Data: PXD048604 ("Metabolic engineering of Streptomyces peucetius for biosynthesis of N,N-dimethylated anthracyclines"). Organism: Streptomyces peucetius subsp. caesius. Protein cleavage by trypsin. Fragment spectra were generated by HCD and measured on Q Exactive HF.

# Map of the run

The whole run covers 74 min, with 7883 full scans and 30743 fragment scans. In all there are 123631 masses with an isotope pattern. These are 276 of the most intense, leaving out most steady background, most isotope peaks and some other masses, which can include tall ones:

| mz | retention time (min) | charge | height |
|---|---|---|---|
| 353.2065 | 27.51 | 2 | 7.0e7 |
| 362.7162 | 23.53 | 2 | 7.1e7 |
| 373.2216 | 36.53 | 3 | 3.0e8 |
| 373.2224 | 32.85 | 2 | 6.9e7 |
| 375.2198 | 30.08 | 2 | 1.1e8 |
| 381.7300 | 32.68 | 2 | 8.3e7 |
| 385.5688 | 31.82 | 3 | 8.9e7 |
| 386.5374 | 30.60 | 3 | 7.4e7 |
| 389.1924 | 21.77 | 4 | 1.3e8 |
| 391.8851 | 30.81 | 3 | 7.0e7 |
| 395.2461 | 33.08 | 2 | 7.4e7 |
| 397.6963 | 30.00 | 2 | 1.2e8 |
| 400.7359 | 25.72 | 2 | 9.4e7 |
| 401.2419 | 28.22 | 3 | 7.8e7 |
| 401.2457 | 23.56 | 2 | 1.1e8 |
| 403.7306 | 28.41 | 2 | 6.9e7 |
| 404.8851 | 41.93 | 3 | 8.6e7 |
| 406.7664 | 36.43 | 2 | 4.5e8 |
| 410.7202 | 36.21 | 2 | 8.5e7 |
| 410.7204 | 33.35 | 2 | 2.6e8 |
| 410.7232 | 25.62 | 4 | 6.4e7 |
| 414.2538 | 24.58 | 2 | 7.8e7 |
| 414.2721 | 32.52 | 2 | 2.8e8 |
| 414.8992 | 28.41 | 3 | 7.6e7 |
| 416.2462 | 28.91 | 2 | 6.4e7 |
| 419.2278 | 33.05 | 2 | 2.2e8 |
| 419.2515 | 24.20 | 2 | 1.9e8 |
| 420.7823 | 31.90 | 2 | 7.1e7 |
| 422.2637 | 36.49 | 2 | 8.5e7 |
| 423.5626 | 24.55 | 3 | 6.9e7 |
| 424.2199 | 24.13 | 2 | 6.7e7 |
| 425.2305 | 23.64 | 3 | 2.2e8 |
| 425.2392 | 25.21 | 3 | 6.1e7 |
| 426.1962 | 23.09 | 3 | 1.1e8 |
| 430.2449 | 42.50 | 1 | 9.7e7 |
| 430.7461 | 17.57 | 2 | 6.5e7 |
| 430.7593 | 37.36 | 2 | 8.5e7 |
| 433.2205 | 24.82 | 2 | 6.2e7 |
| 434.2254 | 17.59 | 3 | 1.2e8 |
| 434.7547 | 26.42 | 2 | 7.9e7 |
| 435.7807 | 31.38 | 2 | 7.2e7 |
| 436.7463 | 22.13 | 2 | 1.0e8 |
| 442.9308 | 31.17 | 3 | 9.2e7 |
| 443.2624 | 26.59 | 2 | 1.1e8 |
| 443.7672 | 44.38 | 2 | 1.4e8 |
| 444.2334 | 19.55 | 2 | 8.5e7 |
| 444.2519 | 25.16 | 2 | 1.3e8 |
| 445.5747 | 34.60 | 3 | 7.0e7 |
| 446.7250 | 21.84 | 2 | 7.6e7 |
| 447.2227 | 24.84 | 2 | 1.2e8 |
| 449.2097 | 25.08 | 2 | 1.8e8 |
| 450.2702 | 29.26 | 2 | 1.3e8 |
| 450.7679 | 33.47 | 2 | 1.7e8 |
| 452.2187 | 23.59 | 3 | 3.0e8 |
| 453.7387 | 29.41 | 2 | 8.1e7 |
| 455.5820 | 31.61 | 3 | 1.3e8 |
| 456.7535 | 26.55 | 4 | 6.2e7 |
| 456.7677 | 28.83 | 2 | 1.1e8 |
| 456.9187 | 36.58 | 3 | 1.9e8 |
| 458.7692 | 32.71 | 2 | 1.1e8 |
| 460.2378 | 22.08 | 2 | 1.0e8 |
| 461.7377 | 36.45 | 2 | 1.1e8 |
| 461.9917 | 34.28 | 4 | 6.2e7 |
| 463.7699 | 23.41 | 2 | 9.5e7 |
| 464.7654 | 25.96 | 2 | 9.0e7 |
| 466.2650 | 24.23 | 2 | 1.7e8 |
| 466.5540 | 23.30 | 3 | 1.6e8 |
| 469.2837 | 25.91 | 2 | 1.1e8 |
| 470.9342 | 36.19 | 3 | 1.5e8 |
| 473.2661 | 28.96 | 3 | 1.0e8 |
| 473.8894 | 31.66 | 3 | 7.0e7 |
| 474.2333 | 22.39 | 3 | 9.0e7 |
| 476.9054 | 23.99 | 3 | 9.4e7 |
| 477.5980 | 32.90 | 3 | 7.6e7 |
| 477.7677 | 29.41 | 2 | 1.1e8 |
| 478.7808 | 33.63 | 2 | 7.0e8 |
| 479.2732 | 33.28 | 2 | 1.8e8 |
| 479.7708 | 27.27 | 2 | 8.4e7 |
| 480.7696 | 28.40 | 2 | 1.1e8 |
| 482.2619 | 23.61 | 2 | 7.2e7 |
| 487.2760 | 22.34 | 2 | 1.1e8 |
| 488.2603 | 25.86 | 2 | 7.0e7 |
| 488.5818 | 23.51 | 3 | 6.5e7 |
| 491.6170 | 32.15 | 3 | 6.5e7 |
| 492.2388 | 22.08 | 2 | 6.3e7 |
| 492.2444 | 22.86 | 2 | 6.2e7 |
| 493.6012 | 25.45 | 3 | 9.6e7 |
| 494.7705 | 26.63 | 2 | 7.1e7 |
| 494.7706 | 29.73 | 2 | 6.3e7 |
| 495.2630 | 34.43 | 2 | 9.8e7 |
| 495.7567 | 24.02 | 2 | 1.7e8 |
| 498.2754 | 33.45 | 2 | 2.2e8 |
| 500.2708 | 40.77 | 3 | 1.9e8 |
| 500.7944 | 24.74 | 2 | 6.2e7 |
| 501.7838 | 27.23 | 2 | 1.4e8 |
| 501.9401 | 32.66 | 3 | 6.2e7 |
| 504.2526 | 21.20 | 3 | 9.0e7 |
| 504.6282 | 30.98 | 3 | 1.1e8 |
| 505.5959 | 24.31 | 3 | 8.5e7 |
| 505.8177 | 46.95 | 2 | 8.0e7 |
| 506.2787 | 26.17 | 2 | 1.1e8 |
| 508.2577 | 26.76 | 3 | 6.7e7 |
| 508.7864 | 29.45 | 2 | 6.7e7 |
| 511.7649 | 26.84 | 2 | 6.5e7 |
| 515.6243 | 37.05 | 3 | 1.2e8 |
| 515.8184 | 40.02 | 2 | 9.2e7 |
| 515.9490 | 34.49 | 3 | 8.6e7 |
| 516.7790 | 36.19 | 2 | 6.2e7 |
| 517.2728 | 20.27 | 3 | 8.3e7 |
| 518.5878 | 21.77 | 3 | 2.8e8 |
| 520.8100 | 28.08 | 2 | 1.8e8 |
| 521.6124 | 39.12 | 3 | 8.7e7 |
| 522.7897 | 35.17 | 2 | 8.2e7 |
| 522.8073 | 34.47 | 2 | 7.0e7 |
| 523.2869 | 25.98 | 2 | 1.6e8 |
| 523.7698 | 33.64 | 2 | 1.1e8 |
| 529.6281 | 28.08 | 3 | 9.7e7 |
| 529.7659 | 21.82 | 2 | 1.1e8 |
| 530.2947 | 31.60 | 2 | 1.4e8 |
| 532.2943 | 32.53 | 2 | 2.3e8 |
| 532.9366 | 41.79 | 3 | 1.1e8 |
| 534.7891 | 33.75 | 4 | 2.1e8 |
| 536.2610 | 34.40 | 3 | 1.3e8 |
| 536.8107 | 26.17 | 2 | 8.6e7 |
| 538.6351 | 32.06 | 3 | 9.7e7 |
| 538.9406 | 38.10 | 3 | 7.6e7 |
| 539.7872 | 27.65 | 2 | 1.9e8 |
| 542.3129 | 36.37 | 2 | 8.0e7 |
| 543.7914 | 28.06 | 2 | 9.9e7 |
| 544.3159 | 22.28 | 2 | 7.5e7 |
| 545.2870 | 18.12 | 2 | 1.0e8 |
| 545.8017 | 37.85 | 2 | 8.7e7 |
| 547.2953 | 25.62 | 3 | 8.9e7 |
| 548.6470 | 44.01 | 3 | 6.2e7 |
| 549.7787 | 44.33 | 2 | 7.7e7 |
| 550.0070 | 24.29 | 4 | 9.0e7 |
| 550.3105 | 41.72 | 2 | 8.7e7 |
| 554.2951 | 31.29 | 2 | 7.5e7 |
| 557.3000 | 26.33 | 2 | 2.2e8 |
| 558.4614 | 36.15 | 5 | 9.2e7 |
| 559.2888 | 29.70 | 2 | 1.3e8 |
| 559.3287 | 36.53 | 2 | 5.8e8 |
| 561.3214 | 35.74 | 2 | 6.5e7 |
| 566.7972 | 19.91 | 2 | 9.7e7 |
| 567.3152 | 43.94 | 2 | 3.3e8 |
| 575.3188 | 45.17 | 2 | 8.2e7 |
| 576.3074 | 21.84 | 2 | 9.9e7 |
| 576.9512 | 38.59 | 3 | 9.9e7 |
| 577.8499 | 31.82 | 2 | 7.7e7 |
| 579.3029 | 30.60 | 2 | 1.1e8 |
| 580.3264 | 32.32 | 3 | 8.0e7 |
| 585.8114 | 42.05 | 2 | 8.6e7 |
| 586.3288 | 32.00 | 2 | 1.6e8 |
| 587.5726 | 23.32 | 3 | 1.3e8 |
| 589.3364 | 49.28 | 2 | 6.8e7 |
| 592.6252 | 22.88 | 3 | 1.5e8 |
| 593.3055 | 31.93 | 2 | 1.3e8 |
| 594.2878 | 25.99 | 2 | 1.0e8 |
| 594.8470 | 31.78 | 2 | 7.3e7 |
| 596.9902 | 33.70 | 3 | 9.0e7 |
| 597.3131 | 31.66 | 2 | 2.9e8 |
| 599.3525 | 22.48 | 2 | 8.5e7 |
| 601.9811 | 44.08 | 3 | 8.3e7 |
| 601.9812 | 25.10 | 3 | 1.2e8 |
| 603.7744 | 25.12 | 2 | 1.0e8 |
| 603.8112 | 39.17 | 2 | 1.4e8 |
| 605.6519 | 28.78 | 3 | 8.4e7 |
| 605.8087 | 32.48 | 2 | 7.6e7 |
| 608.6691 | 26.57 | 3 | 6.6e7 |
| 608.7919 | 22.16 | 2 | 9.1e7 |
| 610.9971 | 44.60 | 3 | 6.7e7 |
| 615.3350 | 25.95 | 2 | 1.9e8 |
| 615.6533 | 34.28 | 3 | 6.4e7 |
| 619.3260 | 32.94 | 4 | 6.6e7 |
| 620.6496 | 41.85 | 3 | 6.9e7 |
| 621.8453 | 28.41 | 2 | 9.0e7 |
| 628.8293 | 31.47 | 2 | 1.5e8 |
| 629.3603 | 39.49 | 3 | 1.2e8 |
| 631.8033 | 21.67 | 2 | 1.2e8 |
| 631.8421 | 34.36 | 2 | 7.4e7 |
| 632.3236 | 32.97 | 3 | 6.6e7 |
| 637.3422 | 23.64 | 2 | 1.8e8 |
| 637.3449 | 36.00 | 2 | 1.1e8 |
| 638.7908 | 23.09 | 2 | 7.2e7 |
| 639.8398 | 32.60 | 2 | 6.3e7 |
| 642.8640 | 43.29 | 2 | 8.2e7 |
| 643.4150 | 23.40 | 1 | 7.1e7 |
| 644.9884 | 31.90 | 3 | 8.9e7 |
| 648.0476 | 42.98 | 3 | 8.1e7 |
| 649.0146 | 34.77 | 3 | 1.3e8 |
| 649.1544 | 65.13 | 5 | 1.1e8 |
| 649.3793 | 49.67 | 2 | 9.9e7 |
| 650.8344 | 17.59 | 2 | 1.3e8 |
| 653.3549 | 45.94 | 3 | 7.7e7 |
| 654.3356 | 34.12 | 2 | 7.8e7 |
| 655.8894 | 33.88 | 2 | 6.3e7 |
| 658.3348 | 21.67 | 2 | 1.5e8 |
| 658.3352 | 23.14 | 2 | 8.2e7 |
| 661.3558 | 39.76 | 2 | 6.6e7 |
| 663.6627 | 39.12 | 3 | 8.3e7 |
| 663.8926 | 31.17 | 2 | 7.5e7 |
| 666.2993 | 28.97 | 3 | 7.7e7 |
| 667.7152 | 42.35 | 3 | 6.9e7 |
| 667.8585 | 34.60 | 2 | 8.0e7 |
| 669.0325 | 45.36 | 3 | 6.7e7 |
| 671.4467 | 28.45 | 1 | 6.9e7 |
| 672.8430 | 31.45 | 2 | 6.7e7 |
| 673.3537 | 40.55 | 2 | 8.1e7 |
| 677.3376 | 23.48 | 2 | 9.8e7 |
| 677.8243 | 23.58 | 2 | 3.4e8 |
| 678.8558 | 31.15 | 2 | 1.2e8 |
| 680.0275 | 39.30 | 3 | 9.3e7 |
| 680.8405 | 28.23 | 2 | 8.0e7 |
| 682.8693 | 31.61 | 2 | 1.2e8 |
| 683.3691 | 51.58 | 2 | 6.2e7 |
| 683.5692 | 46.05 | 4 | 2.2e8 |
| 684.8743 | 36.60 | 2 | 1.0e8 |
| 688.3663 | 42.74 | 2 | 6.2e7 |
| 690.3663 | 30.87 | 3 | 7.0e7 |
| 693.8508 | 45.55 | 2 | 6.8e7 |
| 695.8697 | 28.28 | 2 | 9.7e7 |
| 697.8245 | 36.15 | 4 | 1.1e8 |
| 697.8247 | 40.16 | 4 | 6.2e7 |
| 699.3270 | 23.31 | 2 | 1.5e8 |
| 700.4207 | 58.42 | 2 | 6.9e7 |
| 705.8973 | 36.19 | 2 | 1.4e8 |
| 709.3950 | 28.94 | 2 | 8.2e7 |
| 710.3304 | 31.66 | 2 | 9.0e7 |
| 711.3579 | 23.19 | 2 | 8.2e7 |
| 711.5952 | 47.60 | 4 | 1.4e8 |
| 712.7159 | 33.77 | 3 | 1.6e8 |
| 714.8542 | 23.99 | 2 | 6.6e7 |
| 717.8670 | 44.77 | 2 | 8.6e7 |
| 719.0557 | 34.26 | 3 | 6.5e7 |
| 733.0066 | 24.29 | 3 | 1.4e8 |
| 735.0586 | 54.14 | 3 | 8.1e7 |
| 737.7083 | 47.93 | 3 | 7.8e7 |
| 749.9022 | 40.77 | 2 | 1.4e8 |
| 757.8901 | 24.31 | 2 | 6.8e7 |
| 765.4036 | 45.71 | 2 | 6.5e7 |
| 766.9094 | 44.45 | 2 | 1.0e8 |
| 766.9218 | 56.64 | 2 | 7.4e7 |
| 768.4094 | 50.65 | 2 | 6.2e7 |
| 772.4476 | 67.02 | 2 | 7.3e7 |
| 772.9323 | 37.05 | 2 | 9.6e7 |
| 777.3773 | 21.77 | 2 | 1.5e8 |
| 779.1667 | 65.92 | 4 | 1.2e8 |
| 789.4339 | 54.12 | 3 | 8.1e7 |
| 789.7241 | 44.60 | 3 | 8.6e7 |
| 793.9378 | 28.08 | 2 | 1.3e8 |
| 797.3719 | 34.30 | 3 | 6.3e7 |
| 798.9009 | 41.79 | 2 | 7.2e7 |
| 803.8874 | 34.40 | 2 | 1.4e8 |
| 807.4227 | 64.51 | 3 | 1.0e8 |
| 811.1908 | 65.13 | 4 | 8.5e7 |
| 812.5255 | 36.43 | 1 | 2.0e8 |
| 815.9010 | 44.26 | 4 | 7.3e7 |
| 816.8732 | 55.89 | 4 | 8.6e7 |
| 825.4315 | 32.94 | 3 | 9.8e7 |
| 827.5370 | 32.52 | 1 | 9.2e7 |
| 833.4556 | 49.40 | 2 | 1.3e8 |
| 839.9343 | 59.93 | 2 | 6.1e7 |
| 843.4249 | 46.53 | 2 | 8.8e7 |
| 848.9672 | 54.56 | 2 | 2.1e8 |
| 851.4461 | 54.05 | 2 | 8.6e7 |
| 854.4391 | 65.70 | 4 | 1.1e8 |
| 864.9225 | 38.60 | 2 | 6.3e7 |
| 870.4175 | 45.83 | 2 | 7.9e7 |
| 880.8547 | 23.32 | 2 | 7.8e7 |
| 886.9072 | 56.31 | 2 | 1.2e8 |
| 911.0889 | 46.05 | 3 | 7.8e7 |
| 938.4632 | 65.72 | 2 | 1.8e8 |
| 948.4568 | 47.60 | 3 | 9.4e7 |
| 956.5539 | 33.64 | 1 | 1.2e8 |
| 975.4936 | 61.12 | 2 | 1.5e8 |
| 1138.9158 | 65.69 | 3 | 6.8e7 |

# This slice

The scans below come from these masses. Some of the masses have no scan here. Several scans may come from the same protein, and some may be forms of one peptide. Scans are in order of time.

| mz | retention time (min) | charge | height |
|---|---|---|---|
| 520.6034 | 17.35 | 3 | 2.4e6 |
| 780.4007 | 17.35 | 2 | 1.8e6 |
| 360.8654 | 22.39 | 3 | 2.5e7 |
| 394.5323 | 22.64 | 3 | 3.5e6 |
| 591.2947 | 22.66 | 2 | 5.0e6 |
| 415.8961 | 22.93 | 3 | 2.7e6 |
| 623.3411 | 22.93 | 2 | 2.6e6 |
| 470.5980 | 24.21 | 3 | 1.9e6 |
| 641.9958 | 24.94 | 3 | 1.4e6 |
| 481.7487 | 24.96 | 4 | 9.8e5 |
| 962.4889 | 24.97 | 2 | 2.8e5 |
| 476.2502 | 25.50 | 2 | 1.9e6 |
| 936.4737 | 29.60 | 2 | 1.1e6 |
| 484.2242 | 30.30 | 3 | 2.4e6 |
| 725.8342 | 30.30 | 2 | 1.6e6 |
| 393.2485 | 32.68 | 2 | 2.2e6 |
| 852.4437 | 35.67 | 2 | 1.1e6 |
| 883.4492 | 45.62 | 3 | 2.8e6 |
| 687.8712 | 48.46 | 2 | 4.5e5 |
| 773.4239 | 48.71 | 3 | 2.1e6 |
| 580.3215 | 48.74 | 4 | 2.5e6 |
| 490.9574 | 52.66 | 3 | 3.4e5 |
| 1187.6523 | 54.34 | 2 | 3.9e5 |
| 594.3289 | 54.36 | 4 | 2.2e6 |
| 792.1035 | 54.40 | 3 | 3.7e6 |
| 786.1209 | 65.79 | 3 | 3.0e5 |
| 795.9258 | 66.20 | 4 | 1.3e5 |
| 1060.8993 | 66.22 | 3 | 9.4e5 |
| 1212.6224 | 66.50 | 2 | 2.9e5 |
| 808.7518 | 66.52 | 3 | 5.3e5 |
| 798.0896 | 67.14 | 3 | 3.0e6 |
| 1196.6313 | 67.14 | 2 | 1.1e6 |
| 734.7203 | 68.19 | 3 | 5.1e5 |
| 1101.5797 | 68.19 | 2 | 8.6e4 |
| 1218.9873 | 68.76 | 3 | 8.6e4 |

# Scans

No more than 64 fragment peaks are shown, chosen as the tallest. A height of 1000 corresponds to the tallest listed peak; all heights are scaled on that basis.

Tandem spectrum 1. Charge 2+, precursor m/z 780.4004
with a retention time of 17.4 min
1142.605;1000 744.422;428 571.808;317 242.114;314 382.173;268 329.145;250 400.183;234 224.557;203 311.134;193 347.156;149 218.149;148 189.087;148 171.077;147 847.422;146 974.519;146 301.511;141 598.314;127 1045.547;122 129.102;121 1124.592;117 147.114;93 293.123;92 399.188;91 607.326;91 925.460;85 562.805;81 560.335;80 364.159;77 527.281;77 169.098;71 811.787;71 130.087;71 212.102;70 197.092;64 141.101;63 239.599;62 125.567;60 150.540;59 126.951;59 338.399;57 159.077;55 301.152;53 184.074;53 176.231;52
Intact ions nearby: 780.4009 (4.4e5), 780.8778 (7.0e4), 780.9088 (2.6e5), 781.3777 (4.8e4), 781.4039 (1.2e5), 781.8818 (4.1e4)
Peptide matches: {"STASAPATEPKTAEAK": "very high, 99%"}
Labelled peaks: y1-H2O at 129.102, y1-NH3 at 130.087, int. AP-CO at 141.101, y1 at 147.114, int. AS at 159.077, int. AP at 169.098, b2-H2O at 171.077, b2 at 189.087, y2 at 218.149, b3-H2O at 242.114, b4-H2O at 329.145, b4 at 347.156, int. PATE at 399.188, b5-H2O at 400.183, int. PKTAE at 527.281, y11-H2O²⁺ at 562.805, y11²⁺ at 571.808, y12-H2O²⁺ at 598.314, y12²⁺ at 607.326, y7 at 744.422, y9 at 974.519, y10 at 1045.547, y11-H2O at 1124.592, y11 at 1142.605

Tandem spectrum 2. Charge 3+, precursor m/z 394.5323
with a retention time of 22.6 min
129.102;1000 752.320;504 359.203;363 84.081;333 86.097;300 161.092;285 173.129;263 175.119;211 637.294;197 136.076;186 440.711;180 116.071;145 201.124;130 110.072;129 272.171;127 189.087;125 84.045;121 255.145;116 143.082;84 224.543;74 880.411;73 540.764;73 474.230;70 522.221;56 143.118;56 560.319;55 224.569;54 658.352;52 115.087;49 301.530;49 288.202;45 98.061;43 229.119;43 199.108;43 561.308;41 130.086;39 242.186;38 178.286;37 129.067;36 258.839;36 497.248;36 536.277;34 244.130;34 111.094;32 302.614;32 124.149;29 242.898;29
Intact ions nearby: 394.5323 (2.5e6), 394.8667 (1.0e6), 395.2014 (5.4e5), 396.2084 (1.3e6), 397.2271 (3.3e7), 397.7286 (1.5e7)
Peptide matches: {"TSLKDYDSPR": "very high, 99%"}
Labelled peaks: imm(K-NH3) at 84.081, imm(L/I) at 86.097, imm(Y) at 136.076, a2 at 161.092, int. SL-CO at 173.129, y1 at 175.119, b2 at 189.087, int. SL at 201.124, int. LK at 242.186, int. KD at 244.130, y2-NH3 at 255.145, y2 at 272.171, y3 at 359.203, y7²⁺ at 440.711, y4 at 474.230, y8²⁺ at 497.248, int. KDYD at 522.221, y9²⁺ at 540.764, y5 at 637.294, y6 at 752.320, y7 at 880.411

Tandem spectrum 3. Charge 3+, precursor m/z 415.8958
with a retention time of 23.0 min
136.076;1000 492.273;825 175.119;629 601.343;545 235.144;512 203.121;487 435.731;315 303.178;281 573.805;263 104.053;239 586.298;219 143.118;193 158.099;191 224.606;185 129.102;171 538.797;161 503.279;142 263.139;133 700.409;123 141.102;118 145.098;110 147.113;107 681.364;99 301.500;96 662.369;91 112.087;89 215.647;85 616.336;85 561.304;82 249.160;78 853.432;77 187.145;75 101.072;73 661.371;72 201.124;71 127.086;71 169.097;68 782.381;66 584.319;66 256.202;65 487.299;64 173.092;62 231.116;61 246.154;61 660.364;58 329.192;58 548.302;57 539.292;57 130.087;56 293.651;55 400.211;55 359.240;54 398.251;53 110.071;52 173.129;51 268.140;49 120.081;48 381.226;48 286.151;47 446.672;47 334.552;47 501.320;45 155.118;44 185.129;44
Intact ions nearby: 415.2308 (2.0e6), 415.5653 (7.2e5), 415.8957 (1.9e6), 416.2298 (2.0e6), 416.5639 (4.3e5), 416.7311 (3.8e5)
Peptide matches: {"VYLAGRPGEQR": "very high, 99%"}
Protein: methylmalonyl-CoA mutase (OGH68_01715, A0ABY6I028)
Labelled peaks: imm(Q) at 101.072, imm(R-NH3) at 112.087, imm(Y) at 136.076, y1 at 175.119, int. LA at 185.129, a2 at 235.144, b2 at 263.139, y2-NH3 at 286.151, y5²⁺ at 293.651, y2 at 303.178, int. LAGR at 398.251, y7²⁺ at 400.211, y8²⁺ at 435.731, y9²⁺ at 492.273, y10²⁺ at 573.805, y5 at 586.298, y8-NH3 at 853.432

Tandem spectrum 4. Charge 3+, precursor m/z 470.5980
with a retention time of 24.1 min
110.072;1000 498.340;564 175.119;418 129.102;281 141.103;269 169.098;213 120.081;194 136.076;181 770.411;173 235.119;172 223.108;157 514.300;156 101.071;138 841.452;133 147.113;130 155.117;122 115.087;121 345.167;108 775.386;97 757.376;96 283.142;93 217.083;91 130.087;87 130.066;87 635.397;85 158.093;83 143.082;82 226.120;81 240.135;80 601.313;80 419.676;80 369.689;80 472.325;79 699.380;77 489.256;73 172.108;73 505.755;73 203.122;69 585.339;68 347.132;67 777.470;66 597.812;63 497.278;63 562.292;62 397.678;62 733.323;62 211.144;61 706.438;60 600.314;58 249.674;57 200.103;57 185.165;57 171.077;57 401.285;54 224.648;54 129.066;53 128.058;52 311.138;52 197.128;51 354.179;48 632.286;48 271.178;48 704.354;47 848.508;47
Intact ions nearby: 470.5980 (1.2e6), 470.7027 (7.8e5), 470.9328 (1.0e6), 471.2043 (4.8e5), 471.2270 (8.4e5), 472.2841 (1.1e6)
Peptide matches: {"HPQGAAAAAHPLLR": "very high, 99%"}
Labelled peaks: imm(Q) at 101.071, imm(H) at 110.072, y1-NH3 at 158.093, y1 at 175.119, int. GAA at 200.103, b2 at 235.119, y4²⁺ at 249.674, y2-NH3 at 271.178, int. PQG at 283.142, b3-H2O at 345.167, int. PQGA at 354.179, y3 at 401.285, y4 at 498.340, y5 at 635.397, b8 at 704.354, y6 at 706.438, b9-H2O at 757.376, b9 at 775.386, y7 at 777.470, y8 at 848.508

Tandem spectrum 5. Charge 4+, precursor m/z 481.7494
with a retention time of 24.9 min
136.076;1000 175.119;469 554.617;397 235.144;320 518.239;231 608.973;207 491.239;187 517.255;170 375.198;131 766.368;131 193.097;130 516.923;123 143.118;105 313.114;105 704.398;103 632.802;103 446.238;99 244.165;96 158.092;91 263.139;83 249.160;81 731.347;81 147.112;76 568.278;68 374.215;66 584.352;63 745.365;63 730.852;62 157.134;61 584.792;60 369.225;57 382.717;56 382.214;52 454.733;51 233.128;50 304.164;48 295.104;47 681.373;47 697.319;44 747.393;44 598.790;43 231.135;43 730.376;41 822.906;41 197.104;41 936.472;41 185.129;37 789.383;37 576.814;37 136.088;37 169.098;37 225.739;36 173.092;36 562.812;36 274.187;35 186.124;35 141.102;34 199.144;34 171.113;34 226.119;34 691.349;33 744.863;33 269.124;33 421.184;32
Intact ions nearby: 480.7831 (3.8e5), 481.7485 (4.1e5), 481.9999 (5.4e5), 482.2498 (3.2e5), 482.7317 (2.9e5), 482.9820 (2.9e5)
Relative to scan 3, the neutral mass is about 678.30 Da heavier. Recurring here: that scan's b2 and y1. Moved by the same mass, divided by the ion's charge: that scan's y5²⁺ to 632.802 (y10²⁺ here).
Peptide matches: {"VYLAGRPGEQRETYER": "very high, 99%"}
Protein: methylmalonyl-CoA mutase (OGH68_01715, A0ABY6I028)
Labelled peaks: imm(Y) at 136.076, int. LA-CO at 157.134, y1-NH3 at 158.092, y1 at 175.119, int. LA at 185.129, a2 at 235.144, b2 at 263.139, y2 at 304.164, y7²⁺ at 491.239, y13³⁺ at 516.923, y13³⁺ 13C at 517.255, y14³⁺ at 554.617, y4 at 568.278, y15³⁺ at 608.973, y10²⁺ at 632.802, y5 at 697.319, y12-NH3²⁺ at 730.852, y12-NH3²⁺ 13C at 731.347, y13-NH3²⁺ at 766.368, y14-NH3²⁺ at 822.906

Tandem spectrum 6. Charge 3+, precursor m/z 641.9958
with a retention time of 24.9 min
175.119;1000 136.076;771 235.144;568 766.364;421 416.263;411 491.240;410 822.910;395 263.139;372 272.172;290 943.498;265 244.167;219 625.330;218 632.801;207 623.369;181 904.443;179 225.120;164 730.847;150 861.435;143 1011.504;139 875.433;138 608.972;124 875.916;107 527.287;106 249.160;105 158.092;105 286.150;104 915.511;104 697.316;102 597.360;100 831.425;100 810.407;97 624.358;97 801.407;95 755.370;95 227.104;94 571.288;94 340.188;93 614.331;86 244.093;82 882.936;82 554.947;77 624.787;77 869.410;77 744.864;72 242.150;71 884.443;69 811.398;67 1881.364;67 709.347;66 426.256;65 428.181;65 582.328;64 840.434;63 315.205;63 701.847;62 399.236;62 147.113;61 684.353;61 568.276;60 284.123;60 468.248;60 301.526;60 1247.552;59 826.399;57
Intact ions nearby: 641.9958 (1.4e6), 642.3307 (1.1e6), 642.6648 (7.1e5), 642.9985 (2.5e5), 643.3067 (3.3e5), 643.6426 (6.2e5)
The same neutral mass as scan 5, at another charge and at about the same time. Shared peaks include that scan's b2, y1, y4, y5, y7²⁺, y10²⁺ and y15³⁺.
Peptide matches: {"VYLAGRPGEQRETYER": "high, 90%"}
Protein: methylmalonyl-CoA mutase (OGH68_01715, A0ABY6I028)
Labelled peaks: imm(Y) at 136.076, y1-NH3 at 158.092, y1 at 175.119, a2 at 235.144, int. LAG at 242.150, b2 at 263.139, int. PGE at 284.123, y2-H2O at 286.150, y7²⁺ at 491.240, y4 at 568.276, y15³⁺ at 608.972, b11²⁺ at 614.331, y10²⁺ at 632.801, y5 at 697.316, y11-H2O²⁺ at 701.847, y12-NH3²⁺ at 730.847, y13-NH3²⁺ at 766.364, y14-NH3²⁺ at 822.910, y14²⁺ at 831.425, b15²⁺ at 875.433, y15-NH3²⁺ at 904.443, a9 at 915.511, b9 at 943.498

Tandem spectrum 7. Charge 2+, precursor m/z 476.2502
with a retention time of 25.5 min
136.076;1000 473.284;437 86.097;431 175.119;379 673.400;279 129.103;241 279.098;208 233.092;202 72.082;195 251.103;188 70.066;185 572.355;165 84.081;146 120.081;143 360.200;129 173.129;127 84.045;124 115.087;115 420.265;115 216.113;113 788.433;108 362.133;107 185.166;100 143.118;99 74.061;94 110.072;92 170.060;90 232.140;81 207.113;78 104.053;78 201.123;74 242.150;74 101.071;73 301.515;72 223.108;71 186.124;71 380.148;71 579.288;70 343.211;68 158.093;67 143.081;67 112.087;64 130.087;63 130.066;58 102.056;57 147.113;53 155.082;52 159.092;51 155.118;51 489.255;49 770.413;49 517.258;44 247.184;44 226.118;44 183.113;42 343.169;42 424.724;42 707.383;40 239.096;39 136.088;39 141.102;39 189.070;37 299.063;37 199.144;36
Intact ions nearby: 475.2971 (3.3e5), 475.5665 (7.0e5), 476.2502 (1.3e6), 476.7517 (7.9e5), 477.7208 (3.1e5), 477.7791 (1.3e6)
Peptide matches: {"YDTVIQGR": "very high, 99%"}
Labelled peaks: imm(V) at 72.082, imm(T) at 74.061, imm(Q-NH3) at 84.045, imm(L/I) at 86.097, imm(Q) at 101.071, imm(R-NH3) at 112.087, imm(Y) at 136.076, y1-NH3 at 158.093, int. TV-CO at 173.129, y1 at 175.119, int. TV-H2O at 183.113, int. TV at 201.123, y2 at 232.140, int. IQ at 242.150, a2 at 251.103, b2 at 279.098, y3-NH3 at 343.169, y3 at 360.200, b3-H2O at 362.133, b3 at 380.148, y4 at 473.284, y5 at 572.355, y6 at 673.400, y7-H2O at 770.413, y7 at 788.433

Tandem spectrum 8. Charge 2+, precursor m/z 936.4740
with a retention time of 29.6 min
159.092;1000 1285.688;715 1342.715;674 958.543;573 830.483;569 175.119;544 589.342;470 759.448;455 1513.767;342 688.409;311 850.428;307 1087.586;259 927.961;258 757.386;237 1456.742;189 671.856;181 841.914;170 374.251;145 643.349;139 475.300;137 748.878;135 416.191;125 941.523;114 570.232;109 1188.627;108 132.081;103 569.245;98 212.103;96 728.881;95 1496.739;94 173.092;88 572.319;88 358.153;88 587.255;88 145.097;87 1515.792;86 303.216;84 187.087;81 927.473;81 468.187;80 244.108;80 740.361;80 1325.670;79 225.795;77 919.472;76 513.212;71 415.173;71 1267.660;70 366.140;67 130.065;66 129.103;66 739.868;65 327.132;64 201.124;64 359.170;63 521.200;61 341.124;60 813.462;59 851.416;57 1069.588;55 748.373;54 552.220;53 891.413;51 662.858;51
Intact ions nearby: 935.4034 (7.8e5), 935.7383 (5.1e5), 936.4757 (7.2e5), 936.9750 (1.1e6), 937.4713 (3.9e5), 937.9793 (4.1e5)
Peptide matches: none found

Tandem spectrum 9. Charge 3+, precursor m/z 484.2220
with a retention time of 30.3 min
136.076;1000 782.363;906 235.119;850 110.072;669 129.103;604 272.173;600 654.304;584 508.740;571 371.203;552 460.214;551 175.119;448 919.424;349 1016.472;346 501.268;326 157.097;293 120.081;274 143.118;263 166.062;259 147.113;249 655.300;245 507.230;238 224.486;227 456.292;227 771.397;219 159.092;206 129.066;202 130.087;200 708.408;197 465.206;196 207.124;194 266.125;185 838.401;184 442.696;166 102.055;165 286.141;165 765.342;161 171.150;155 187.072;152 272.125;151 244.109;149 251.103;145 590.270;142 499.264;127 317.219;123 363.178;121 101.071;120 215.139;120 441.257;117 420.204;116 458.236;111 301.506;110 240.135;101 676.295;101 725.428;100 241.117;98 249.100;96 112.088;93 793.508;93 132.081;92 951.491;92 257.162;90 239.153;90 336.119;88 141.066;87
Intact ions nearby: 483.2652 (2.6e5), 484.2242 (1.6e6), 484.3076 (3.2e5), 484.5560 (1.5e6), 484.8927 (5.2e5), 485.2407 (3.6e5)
Peptide matches: {"VGDYPHQFSGGMR": "very high, 99%"}
Labelled peaks: imm(Q) at 101.071, imm(H) at 110.072, imm(R-NH3) at 112.088, imm(F) at 120.081, a2 at 129.103, imm(Y) at 136.076, b2 at 157.097, y1 at 175.119, int. PH-CO at 207.124, int. PH at 235.119, int. HQ at 266.125, b3 at 272.125, int. GDY at 336.119, y3 at 363.178, y4 at 420.204, y8²⁺ at 460.214, y5 at 507.230, y9²⁺ at 508.740, y10²⁺ at 590.270, y6 at 654.304, y12²⁺ at 676.295, y7-NH3 at 765.342, y7 at 782.363, y8 at 919.424, y9 at 1016.472

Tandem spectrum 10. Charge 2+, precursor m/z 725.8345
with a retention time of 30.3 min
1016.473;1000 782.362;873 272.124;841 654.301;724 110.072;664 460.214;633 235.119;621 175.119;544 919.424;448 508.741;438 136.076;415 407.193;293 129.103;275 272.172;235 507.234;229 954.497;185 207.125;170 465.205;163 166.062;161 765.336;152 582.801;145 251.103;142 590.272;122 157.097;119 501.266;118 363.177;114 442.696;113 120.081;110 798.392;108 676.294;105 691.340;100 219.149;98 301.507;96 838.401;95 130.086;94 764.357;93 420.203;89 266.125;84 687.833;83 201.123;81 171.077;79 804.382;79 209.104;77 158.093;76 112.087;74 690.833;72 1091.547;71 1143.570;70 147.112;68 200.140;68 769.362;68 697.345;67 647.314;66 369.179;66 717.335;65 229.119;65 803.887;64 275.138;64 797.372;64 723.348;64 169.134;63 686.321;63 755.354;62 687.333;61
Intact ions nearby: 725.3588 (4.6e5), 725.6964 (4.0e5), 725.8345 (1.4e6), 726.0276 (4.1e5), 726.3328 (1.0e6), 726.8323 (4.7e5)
Same neutral mass as scan 9, at another charge and at about the same time. The peaks in common include scan 9's y6, y7, y8, y8²⁺, y9, y9²⁺, y10²⁺ and y12²⁺.
Peptide matches: {"VGDYPHQFSGGMR": "very high, 99%"}
Labelled peaks: imm(H) at 110.072, imm(R-NH3) at 112.087, imm(F) at 120.081, a2 at 129.103, imm(Y) at 136.076, b2 at 157.097, y1-NH3 at 158.093, y1 at 175.119, int. PH-CO at 207.125, int. PH at 235.119, int. HQ at 266.125, b3 at 272.124, y3 at 363.177, y4 at 420.203, y8²⁺ at 460.214, y5 at 507.234, y9²⁺ at 508.741, y10²⁺ at 590.272, y6 at 654.301, y12²⁺ at 676.294, y7-H2O at 764.357, y7-NH3 at 765.336, y7 at 782.362, y8 at 919.424, y9 at 1016.473

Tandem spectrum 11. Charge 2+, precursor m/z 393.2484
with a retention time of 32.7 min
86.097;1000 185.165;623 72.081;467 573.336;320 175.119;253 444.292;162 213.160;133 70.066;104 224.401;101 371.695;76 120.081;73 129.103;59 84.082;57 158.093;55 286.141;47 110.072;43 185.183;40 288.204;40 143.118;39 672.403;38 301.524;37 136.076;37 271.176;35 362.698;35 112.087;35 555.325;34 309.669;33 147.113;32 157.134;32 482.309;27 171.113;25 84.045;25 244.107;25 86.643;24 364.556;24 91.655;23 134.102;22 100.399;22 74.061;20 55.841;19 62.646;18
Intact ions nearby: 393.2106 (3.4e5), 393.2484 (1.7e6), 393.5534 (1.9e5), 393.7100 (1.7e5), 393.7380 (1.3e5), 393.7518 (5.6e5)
Peptide matches: {"LVEGVLR": "very high, 98%"}
Protein: methylmalonyl-CoA mutase (OGH68_01715, A0ABY6I028)
Labelled peaks: imm(V) at 72.081, imm(E-H2O) at 84.045, imm(L/I) at 86.097, imm(R-NH3) at 112.087, y1-NH3 at 158.093, y1 at 175.119, a2 at 185.165, b2 at 213.160, y2-NH3 at 271.176, int. VEG at 286.141, y2 at 288.204, y4 at 444.292, y5-H2O at 555.325, y5 at 573.336, y6 at 672.403

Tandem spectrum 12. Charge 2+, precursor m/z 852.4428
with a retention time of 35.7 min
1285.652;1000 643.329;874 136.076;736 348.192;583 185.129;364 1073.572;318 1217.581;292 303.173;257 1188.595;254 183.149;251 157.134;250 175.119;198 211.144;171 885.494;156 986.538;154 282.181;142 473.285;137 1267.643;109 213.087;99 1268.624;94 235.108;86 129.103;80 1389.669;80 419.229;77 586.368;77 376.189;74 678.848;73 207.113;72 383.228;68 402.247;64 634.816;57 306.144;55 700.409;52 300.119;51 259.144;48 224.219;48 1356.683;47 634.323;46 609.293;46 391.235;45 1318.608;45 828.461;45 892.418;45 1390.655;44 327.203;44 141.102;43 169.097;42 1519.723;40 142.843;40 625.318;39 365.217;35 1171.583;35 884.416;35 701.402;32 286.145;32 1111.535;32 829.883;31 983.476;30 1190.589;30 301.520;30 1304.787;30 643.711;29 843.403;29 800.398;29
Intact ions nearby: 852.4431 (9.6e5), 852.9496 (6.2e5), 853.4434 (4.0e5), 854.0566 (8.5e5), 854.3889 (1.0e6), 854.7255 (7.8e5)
Peptide matches: {"AIYAPN(deam)STGQNLAVQR": "very high, 99%"}
Labelled peaks: imm(Y) at 136.076, int. AP-CO at 141.102, a2 at 157.134, int. AP at 169.097, y1 at 175.119, b2 at 185.129, int. YA-CO at 207.113, int. PN(deam) at 213.087, int. YA at 235.108, int. PN(deam)S at 300.119, b3 at 348.192, a4 at 391.235, y3 at 402.247, b4 at 419.229, y4 at 473.285, y5 at 586.368, y12-H2O²⁺ at 634.323, y12-NH3²⁺ at 634.816, y12²⁺ at 643.329, y13²⁺ at 678.848, y6 at 700.409, y8 at 885.494, y9 at 986.538, y10 at 1073.572, y11-NH3 at 1171.583, y11 at 1188.595, y12-H2O at 1267.643, y12-NH3 at 1268.624, y12 at 1285.652, y13 at 1356.683

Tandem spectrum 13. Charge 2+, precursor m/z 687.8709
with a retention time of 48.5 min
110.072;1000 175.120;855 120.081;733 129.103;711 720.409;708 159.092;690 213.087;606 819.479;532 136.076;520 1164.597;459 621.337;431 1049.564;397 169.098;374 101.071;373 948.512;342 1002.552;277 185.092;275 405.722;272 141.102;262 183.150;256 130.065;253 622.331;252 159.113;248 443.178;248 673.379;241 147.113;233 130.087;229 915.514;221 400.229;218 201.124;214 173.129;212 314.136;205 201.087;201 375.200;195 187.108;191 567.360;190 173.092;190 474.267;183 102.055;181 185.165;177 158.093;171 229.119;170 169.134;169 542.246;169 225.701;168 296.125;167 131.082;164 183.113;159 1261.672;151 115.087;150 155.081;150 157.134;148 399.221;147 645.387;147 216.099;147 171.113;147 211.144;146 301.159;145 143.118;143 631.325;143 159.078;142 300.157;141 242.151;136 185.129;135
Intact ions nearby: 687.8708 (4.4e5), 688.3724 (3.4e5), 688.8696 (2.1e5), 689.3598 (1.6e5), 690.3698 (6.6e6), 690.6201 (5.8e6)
Peptide matches: {"LPDTEVVFVAER": "very high, 99%"}
Labelled peaks: imm(E) at 102.055, imm(F) at 120.081, y1-NH3 at 158.093, y1 at 175.120, a2 at 183.150, b2 at 211.144, int. PDT-H2O at 296.125, int. VAE at 300.157, int. PDT at 314.136, y3 at 375.200, int. PDTE at 443.178, y4 at 474.267, int. PDTEV at 542.246, y5 at 621.337, y11²⁺ at 631.325, y6 at 720.409, y7 at 819.479, y8 at 948.512, y9 at 1049.564, y10 at 1164.597

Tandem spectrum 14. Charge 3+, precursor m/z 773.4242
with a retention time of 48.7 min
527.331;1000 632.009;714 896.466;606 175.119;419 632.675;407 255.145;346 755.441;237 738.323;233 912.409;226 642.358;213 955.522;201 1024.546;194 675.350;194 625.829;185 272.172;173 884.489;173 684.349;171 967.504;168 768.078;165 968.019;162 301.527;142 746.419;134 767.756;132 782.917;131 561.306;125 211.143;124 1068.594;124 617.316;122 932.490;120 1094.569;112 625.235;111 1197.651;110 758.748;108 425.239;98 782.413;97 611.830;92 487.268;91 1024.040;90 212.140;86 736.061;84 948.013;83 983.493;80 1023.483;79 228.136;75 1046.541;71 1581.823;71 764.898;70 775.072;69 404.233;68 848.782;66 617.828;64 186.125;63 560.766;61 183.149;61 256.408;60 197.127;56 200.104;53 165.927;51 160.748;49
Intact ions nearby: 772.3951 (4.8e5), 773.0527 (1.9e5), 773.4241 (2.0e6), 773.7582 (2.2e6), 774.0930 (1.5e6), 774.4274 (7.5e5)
Peptide matches: {"LPVDRRPTGEEIAELDAALPR": "very high, 99%"}
Labelled peaks: y1 at 175.119, a2 at 183.149, int. PV at 197.127, b2 at 211.143, y2-NH3 at 255.145, y2 at 272.172, b4 at 425.239, y5 at 527.331, b10²⁺ at 561.306, b11-NH3²⁺ at 617.316, b11²⁺ at 625.829, y6 at 642.358, y7 at 755.441, b14²⁺ at 782.413, b14²⁺ 13C at 782.917, y8 at 884.489, b16²⁺ at 896.466, y9 at 955.522, b18²⁺ at 967.504, b19²⁺ at 1024.040, b19²⁺ 13C at 1024.546, y10 at 1068.594, y20-NH3²⁺ at 1094.569, y11 at 1197.651, y15 at 1581.823

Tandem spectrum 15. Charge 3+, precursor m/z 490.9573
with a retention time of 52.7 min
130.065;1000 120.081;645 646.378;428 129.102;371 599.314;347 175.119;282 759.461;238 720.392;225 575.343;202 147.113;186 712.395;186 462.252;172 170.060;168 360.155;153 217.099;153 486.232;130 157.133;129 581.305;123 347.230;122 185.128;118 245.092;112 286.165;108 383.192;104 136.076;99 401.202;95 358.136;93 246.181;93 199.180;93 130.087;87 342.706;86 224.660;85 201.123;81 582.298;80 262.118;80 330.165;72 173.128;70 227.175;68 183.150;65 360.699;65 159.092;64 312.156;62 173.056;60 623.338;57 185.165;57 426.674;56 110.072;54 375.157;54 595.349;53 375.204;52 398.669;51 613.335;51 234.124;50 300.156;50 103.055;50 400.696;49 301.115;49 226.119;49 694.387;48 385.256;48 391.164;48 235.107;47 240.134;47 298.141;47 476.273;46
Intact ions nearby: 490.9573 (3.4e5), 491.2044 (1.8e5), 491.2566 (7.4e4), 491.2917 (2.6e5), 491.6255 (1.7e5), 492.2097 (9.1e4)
Peptide matches: {"GN(deam)GQKIILALDTVK": "very high, 98%"}
Labelled peaks: y1-H2O at 129.102, y1-NH3 at 130.087, y1 at 147.113, b2 at 173.056, b5-NH3²⁺ at 235.107, y2 at 246.181, b6²⁺ at 300.156, int. N(deam)GQ at 301.115, int. LDT-H2O at 312.156, int. LDT at 330.165, y3 at 347.230, b4 at 358.136, int. ALDT at 401.202, y4 at 462.252, b5 at 486.232, y5 at 575.343, b6-H2O at 581.305, b6-NH3 at 582.298, b6 at 599.314, b12²⁺ at 613.335, y6 at 646.378, b7-H2O at 694.387, b7 at 712.395, y7 at 759.461

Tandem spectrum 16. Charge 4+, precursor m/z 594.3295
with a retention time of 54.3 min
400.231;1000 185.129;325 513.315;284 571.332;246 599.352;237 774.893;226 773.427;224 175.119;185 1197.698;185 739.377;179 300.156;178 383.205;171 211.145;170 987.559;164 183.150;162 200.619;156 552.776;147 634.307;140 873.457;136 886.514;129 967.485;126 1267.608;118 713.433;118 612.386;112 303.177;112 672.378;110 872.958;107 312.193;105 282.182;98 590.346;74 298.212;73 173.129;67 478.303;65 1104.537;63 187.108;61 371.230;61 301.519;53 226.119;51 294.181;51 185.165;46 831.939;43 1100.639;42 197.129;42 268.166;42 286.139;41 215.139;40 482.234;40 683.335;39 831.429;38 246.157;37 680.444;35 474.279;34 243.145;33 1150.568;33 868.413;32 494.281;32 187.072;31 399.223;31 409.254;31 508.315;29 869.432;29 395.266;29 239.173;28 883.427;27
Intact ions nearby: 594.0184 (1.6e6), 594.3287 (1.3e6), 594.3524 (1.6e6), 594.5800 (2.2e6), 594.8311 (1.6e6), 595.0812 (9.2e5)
Peptide matches: {"VTGSHISDAVHYPLALTVLPGAR": "very high, 99%"}
Labelled peaks: a2 at 173.129, y1 at 175.119, int. PL-CO at 183.150, int. DA at 187.072, int. LT-H2O at 197.129, y4²⁺ at 200.619, int. PL at 211.145, int. LT at 215.139, int. PGA at 226.119, y2 at 246.157, int. LPG at 268.166, int. PLA at 282.182, int. DAV at 286.139, y3 at 303.177, y4-NH3 at 383.205, int. PLAL at 395.266, y4 at 400.231, b5 at 482.234, y5 at 513.315, b11²⁺ at 552.776, y6 at 612.386, b12²⁺ at 634.307, y7 at 713.433, b14²⁺ at 739.377, b15²⁺ at 774.893, b16²⁺ at 831.429, b9 at 868.413, b17-H2O²⁺ at 872.958, b17-H2O²⁺ 13C at 873.457, b10 at 967.485, b11 at 1104.537, b12 at 1267.608
Likely interfering peptide: ALLADVPLTLTTPGGGKR (3+), giving b2 at 185.129, b3 at 298.212, y5 at 474.279, y6 at 571.332, y7 at 672.378, y8 at 773.427, y9 at 886.514, y10 at 987.559, y11 at 1100.639, y12 at 1197.698

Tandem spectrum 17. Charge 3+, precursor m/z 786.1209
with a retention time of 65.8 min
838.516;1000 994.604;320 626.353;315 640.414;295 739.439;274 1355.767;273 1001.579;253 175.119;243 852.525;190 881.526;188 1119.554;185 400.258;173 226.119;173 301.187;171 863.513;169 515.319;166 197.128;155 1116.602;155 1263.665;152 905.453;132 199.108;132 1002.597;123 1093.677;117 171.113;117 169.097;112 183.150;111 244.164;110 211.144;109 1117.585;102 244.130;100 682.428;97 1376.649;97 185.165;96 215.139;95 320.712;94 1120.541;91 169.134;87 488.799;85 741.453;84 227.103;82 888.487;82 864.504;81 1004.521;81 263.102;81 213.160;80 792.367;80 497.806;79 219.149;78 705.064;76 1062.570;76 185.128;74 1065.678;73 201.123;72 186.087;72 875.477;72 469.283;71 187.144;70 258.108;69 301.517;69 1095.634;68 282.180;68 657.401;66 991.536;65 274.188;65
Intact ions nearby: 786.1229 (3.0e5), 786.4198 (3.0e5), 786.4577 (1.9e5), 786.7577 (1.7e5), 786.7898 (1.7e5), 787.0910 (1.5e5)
Peptide matches: {"ATGLRLPATLVFDYPTPALLAR": "high, 90%"}
Labelled peaks: int. PA at 169.097, int. GL at 171.113, y1 at 175.119, int. LP-CO at 183.150, int. AL at 185.128, int. LV-CO at 185.165, int. TL-CO at 187.144, int. TL-H2O at 197.128, int. PT at 199.108, int. LP at 211.144, int. LV at 213.160, int. TL at 215.139, int. FD at 263.102, int. LPA at 282.180, y6²⁺ at 320.712, b10-H2O²⁺ at 488.799, b10²⁺ at 497.806, y6 at 640.414, y8 at 838.516, b9-H2O at 863.513, b9 at 881.526, b10 at 994.604, y9 at 1001.579, a11 at 1065.678, b11 at 1093.677, y10 at 1116.602, y11 at 1263.665, b13 at 1355.767
Likely interfering peptide: EDMRFILVDAADKILPEVGPK (3+), giving y2 at 244.164, y3 at 301.187, y4 at 400.258, y6 at 626.353, y7 at 739.439, b6 at 792.367, y8 at 852.525, b7 at 905.453, b8 at 1004.521, y10 at 1095.634, b9 at 1119.554, b12 at 1376.649

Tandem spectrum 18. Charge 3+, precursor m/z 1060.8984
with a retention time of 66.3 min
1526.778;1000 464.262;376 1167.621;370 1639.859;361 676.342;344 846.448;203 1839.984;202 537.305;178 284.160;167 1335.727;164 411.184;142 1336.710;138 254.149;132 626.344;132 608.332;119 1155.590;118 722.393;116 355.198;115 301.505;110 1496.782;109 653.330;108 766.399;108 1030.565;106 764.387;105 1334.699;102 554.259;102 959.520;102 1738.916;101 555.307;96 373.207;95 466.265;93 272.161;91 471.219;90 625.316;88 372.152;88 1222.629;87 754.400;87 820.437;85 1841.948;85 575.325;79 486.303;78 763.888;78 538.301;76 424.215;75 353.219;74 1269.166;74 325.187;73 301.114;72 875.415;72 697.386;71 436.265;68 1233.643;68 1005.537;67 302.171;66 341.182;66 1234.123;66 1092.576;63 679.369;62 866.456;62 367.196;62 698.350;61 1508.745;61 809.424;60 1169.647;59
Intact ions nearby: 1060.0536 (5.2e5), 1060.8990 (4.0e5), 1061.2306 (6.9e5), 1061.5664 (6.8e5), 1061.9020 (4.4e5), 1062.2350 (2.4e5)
Peptide matches: {"TTVASLAAGVGGADAVTVLPFDHALGLPDAFAR": "very high, 99%"}
Protein: methylmalonyl-CoA mutase (OGH68_01715, A0ABY6I028)
Labelled peaks: int. TVA-H2O at 254.149, int. TVA at 272.161, b3-H2O at 284.160, int. GGAD at 301.114, b3 at 302.171, b4-H2O at 355.198, b4 at 373.207, y4 at 464.262, b6-H2O at 555.307, b7-H2O at 626.344, y6 at 676.342, b8-H2O at 697.386, b9-H2O at 754.400, y14²⁺ at 763.888, y14²⁺ 13C at 764.387, y15²⁺ at 820.437, y8 at 846.448, y9 at 959.520, y19²⁺ at 1005.537, y10 at 1030.565, y23²⁺ at 1155.590, y11 at 1167.621, y25²⁺ at 1233.643, y26²⁺ at 1269.166, y14-H2O at 1508.745, y14 at 1526.778, y15 at 1639.859, y16 at 1738.916, y17 at 1839.984

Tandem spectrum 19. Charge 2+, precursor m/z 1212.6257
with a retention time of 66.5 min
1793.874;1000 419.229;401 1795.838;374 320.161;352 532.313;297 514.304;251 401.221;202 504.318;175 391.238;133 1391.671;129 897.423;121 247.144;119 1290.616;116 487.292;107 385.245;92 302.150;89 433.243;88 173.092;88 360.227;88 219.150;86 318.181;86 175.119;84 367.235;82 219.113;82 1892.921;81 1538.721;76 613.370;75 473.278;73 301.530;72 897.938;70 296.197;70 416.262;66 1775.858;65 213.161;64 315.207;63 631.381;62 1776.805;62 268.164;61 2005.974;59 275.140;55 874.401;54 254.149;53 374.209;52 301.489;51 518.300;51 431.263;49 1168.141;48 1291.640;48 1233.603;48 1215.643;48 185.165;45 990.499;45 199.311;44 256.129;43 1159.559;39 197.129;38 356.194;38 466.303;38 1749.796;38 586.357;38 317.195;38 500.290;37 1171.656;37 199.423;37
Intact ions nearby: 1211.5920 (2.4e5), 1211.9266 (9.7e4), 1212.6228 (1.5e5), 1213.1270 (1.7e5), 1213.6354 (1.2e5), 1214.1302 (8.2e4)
Peptide matches: {"TAFVLVPGTFTGGWVW(diox)QEVAAR": "high, 85%"}
Labelled peaks: b2 at 173.092, y1 at 175.119, int. VL-CO at 185.165, int. VP at 197.129, int. VL at 213.161, int. AF at 219.113, int. FV-CO at 219.150, int. FV at 247.144, int. VPG at 254.149, int. PGT at 256.129, b3-H2O at 302.150, y3 at 317.195, int. AFV at 318.181, b3 at 320.161, int. FVL at 360.227, int. LVPG at 367.235, b4-H2O at 401.221, y4 at 416.262, b4 at 419.229, int. AFVL at 431.263, a5 at 504.318, b5-H2O at 514.304, b5 at 532.313, b6-H2O at 613.370, b6 at 631.381, y7-NH3 at 874.401, y8 at 990.499, y9-NH3 at 1159.559, y10 at 1233.603, y11 at 1290.616, y12 at 1391.671, y16-H2O at 1775.858, y16 at 1793.874, y17 at 1892.921

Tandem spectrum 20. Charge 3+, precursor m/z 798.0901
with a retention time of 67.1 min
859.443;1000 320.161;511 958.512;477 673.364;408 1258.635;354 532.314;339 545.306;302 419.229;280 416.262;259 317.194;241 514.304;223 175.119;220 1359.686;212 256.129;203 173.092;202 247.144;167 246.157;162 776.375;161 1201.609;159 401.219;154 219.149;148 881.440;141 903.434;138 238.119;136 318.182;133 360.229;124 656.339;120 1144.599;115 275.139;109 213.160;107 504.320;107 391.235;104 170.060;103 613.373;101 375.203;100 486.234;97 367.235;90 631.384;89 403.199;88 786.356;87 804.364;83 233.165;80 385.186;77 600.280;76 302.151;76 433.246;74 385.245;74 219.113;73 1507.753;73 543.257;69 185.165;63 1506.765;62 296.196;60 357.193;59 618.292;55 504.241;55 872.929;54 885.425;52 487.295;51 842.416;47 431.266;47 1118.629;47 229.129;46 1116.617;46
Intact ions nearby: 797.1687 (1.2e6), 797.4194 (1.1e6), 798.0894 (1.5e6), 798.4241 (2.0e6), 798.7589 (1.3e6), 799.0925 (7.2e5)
Against scan 19, the neutral mass is about 31.99 Da lighter. Shared peaks include scan 19's b2, b3, b4, b5, b6, y1, y3 and y4. Moved by the same mass: scan 19's y8 to 958.512, y10 to 1201.609, y11 to 1258.635, y12 to 1359.686.
Peptide matches: {"TAFVLVPGTFTGGWVWQEVAAR": "very high, 99%"}
Labelled peaks: b2 at 173.092, y1 at 175.119, int. VL-CO at 185.165, int. VL at 213.160, int. AF at 219.113, int. FV-CO at 219.149, y2-NH3 at 229.129, int. PGT-H2O at 238.119, y2 at 246.157, int. FV at 247.144, int. PGT at 256.129, b3-H2O at 302.151, y3 at 317.194, int. AFV at 318.182, b3 at 320.161, int. FVL at 360.229, int. LVPG at 367.235, a4 at 391.235, b4-H2O at 401.219, int. PGTF at 403.199, y4 at 416.262, b4 at 419.229, int. AFVL at 431.266, a5 at 504.320, b5-H2O at 514.304, b5 at 532.314, int. VWQE at 543.257, y5 at 545.306, b6-H2O at 613.373, b6 at 631.384, y6-NH3 at 656.339, y6 at 673.364, y7-NH3 at 842.416, y7 at 859.443, y16-NH3²⁺ at 872.929, y16²⁺ at 881.440, y8 at 958.512, b11-H2O at 1116.617, y9 at 1144.599, y10 at 1201.609, y11 at 1258.635, y12 at 1359.686, y13 at 1506.765

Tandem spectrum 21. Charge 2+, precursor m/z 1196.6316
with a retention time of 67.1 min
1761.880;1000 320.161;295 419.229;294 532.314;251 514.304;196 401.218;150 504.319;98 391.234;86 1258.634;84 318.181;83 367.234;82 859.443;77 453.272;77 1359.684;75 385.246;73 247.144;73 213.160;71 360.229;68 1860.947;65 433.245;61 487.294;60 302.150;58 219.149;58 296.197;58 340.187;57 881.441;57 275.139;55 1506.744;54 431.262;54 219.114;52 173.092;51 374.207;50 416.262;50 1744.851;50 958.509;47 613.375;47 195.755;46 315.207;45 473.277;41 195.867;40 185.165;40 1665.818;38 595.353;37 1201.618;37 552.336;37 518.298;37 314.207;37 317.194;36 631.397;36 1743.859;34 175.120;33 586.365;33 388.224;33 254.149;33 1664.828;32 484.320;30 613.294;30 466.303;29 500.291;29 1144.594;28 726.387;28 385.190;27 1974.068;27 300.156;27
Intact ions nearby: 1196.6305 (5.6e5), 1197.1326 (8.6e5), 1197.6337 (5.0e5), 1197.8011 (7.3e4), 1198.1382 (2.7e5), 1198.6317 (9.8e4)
Same neutral mass as scan 20, at another charge and at about the same time. Shared peaks include that scan's y7, y8, y9, y10, y11, y12, y13 and y16²⁺.
Peptide matches: {"TAFVLVPGTFTGGWVWQEVAAR": "very high, 99%"}
Labelled peaks: b2 at 173.092, y1 at 175.120, int. VL-CO at 185.165, int. VL at 213.160, int. AF at 219.114, int. FV-CO at 219.149, int. FV at 247.144, int. VPG at 254.149, int. EVA at 300.156, b3-H2O at 302.150, y3 at 317.194, int. AFV at 318.181, b3 at 320.161, int. FVL at 360.229, int. LVPG at 367.234, a4 at 391.234, b4-H2O at 401.218, y4 at 416.262, b4 at 419.229, a5 at 504.319, b5-H2O at 514.304, b5 at 532.314, b6-H2O at 613.375, y7 at 859.443, y16²⁺ at 881.441, y8 at 958.509, y9 at 1144.594, y10 at 1201.618, y11 at 1258.634, y12 at 1359.684, y13 at 1506.744, y15 at 1664.828, y15 13C at 1665.818, y16-H2O at 1743.859, y16-NH3 at 1744.851, y16 at 1761.880, y17 at 1860.947

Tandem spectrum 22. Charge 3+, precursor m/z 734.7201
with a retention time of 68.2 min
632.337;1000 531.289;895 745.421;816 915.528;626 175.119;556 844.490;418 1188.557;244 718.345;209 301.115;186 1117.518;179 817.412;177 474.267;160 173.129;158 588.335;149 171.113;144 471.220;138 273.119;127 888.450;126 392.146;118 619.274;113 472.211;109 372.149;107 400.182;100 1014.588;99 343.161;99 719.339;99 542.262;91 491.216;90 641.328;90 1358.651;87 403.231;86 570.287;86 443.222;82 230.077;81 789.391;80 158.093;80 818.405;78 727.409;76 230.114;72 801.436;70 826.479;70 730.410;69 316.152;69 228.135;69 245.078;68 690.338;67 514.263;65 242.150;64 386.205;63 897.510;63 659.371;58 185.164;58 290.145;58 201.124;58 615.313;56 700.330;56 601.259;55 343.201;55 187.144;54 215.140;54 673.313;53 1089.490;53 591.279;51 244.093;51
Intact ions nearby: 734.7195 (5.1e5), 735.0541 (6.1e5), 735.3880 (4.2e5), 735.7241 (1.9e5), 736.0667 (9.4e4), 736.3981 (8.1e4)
Peptide matches: {"AGVDEFVVAGGDAVAVLTGALDR": "very high, 99%"}
Protein: methylmalonyl-CoA mutase (OGH68_01715, A0ABY6I028)
Labelled peaks: y1-NH3 at 158.093, int. VA at 171.113, y1 at 175.119, int. LT-CO at 187.144, int. LT at 215.140, b3 at 228.135, int. GGD at 230.077, int. TGA at 230.114, int. AVA at 242.150, int. GDA at 244.093, int. DE at 245.078, y2-NH3 at 273.119, y2 at 290.145, int. AGGD at 301.115, b4 at 343.161, int. LTGA at 343.201, y3-NH3 at 386.205, int. DEF at 392.146, y3 at 403.231, b5 at 472.211, y4 at 474.267, int. VDEF at 491.216, y5-NH3 at 514.263, y5 at 531.289, a6 at 591.279, b6-H2O at 601.259, y6-NH3 at 615.313, b6 at 619.274, y6 at 632.337, b7-H2O at 700.330, b7 at 718.345, y7-H2O at 727.409, y7 at 745.421, b8 at 817.412, y8-H2O at 826.479, y8 at 844.490, b9 at 888.450, y9-H2O at 897.510, y9 at 915.528, y10 at 1014.588, b12 at 1117.518, b13 at 1188.557, b15 at 1358.651

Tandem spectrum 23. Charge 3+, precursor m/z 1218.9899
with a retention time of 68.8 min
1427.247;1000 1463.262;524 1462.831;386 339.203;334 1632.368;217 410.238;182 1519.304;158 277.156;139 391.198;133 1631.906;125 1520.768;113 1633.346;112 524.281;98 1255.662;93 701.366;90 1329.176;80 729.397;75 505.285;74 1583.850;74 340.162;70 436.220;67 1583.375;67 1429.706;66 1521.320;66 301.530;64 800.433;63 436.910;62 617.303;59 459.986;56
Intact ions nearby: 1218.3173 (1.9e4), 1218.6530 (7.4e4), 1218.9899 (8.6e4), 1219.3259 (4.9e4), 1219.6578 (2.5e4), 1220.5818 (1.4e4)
Peptide matches: {"YLNPQLAPVFAQLSTAQVLFNYFGRLPAEQTR isolated at M+2": "high, 85%"}
Labelled peaks: b2 at 277.156, int. PQL at 339.203, int. NPQ at 340.162, b3 at 391.198, int. PQLA at 410.238, y9-H2O²⁺ at 505.285, y6 at 701.366, b6 at 729.397, b7 at 800.433, y22²⁺ at 1255.662, y23²⁺ at 1329.176, y25²⁺ at 1427.247, y27²⁺ at 1519.304, y28²⁺ at 1583.375

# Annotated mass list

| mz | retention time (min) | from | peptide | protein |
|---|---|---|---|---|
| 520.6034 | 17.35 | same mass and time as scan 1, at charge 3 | STASAPATEPKTAEAK | - |
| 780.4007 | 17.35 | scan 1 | STASAPATEPKTAEAK | - |
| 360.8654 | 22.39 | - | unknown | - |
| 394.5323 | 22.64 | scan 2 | TSLKDYDSPR | - |
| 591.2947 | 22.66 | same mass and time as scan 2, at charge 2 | TSLKDYDSPR | - |
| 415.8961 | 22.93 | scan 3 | VYLAGRPGEQR | methylmalonyl-CoA mutase (A0ABY6I028) |
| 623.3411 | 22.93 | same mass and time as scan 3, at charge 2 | VYLAGRPGEQR | methylmalonyl-CoA mutase (A0ABY6I028) |
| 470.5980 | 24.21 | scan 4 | HPQGAAAAAHPLLR | - |
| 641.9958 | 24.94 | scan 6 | VYLAGRPGEQRETYER | methylmalonyl-CoA mutase (A0ABY6I028) |
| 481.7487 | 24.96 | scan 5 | VYLAGRPGEQRETYER | methylmalonyl-CoA mutase (A0ABY6I028) |
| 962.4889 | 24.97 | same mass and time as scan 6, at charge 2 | VYLAGRPGEQRETYER | methylmalonyl-CoA mutase (A0ABY6I028) |
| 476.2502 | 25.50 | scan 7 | YDTVIQGR | - |
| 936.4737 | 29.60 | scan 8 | unknown | - |
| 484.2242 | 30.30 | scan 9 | VGDYPHQFSGGMR | - |
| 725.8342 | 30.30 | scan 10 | VGDYPHQFSGGMR | - |
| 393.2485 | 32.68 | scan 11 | LVEGVLR | methylmalonyl-CoA mutase (A0ABY6I028) |
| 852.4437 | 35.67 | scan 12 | AIYAPN(deam)STGQNLAVQR | - |
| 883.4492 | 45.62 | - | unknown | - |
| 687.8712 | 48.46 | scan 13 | LPDTEVVFVAER | - |
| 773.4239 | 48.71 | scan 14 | LPVDRRPTGEEIAELDAALPR | - |
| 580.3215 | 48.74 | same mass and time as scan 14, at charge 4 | LPVDRRPTGEEIAELDAALPR | - |
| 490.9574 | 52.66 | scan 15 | GN(deam)GQKIILALDTVK | - |
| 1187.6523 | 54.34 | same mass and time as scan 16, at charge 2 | VTGSHISDAVHYPLALTVLPGAR | - |
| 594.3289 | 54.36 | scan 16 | VTGSHISDAVHYPLALTVLPGAR | - |
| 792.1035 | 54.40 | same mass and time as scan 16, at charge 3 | VTGSHISDAVHYPLALTVLPGAR | - |
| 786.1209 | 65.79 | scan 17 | ATGLRLPATLVFDYPTPALLAR | - |
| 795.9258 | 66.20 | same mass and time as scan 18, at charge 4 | TTVASLAAGVGGADAVTVLPFDHALGLPDAFAR | methylmalonyl-CoA mutase (A0ABY6I028) |
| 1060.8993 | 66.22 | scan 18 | TTVASLAAGVGGADAVTVLPFDHALGLPDAFAR | methylmalonyl-CoA mutase (A0ABY6I028) |
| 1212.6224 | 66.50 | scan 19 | TAFVLVPGTFTGGWVW(diox)QEVAAR | - |
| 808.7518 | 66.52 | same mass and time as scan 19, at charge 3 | TAFVLVPGTFTGGWVW(diox)QEVAAR | - |
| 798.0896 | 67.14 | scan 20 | TAFVLVPGTFTGGWVWQEVAAR | - |
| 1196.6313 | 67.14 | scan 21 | TAFVLVPGTFTGGWVWQEVAAR | - |
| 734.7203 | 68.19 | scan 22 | AGVDEFVVAGGDAVAVLTGALDR | methylmalonyl-CoA mutase (A0ABY6I028) |
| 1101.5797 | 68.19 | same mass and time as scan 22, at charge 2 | AGVDEFVVAGGDAVAVLTGALDR | methylmalonyl-CoA mutase (A0ABY6I028) |
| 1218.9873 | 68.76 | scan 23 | YLNPQLAPVFAQLSTAQVLFNYFGRLPAEQTR isolated at M+2 | - |

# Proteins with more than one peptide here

- Scans 3, 5, 6, 11, 18 and 22: 5 peptides of methylmalonyl-CoA mutase (OGH68_01715, A0ABY6I028). These scans cover residues 26-32, 334-366 and 587-625 of its 629 residues.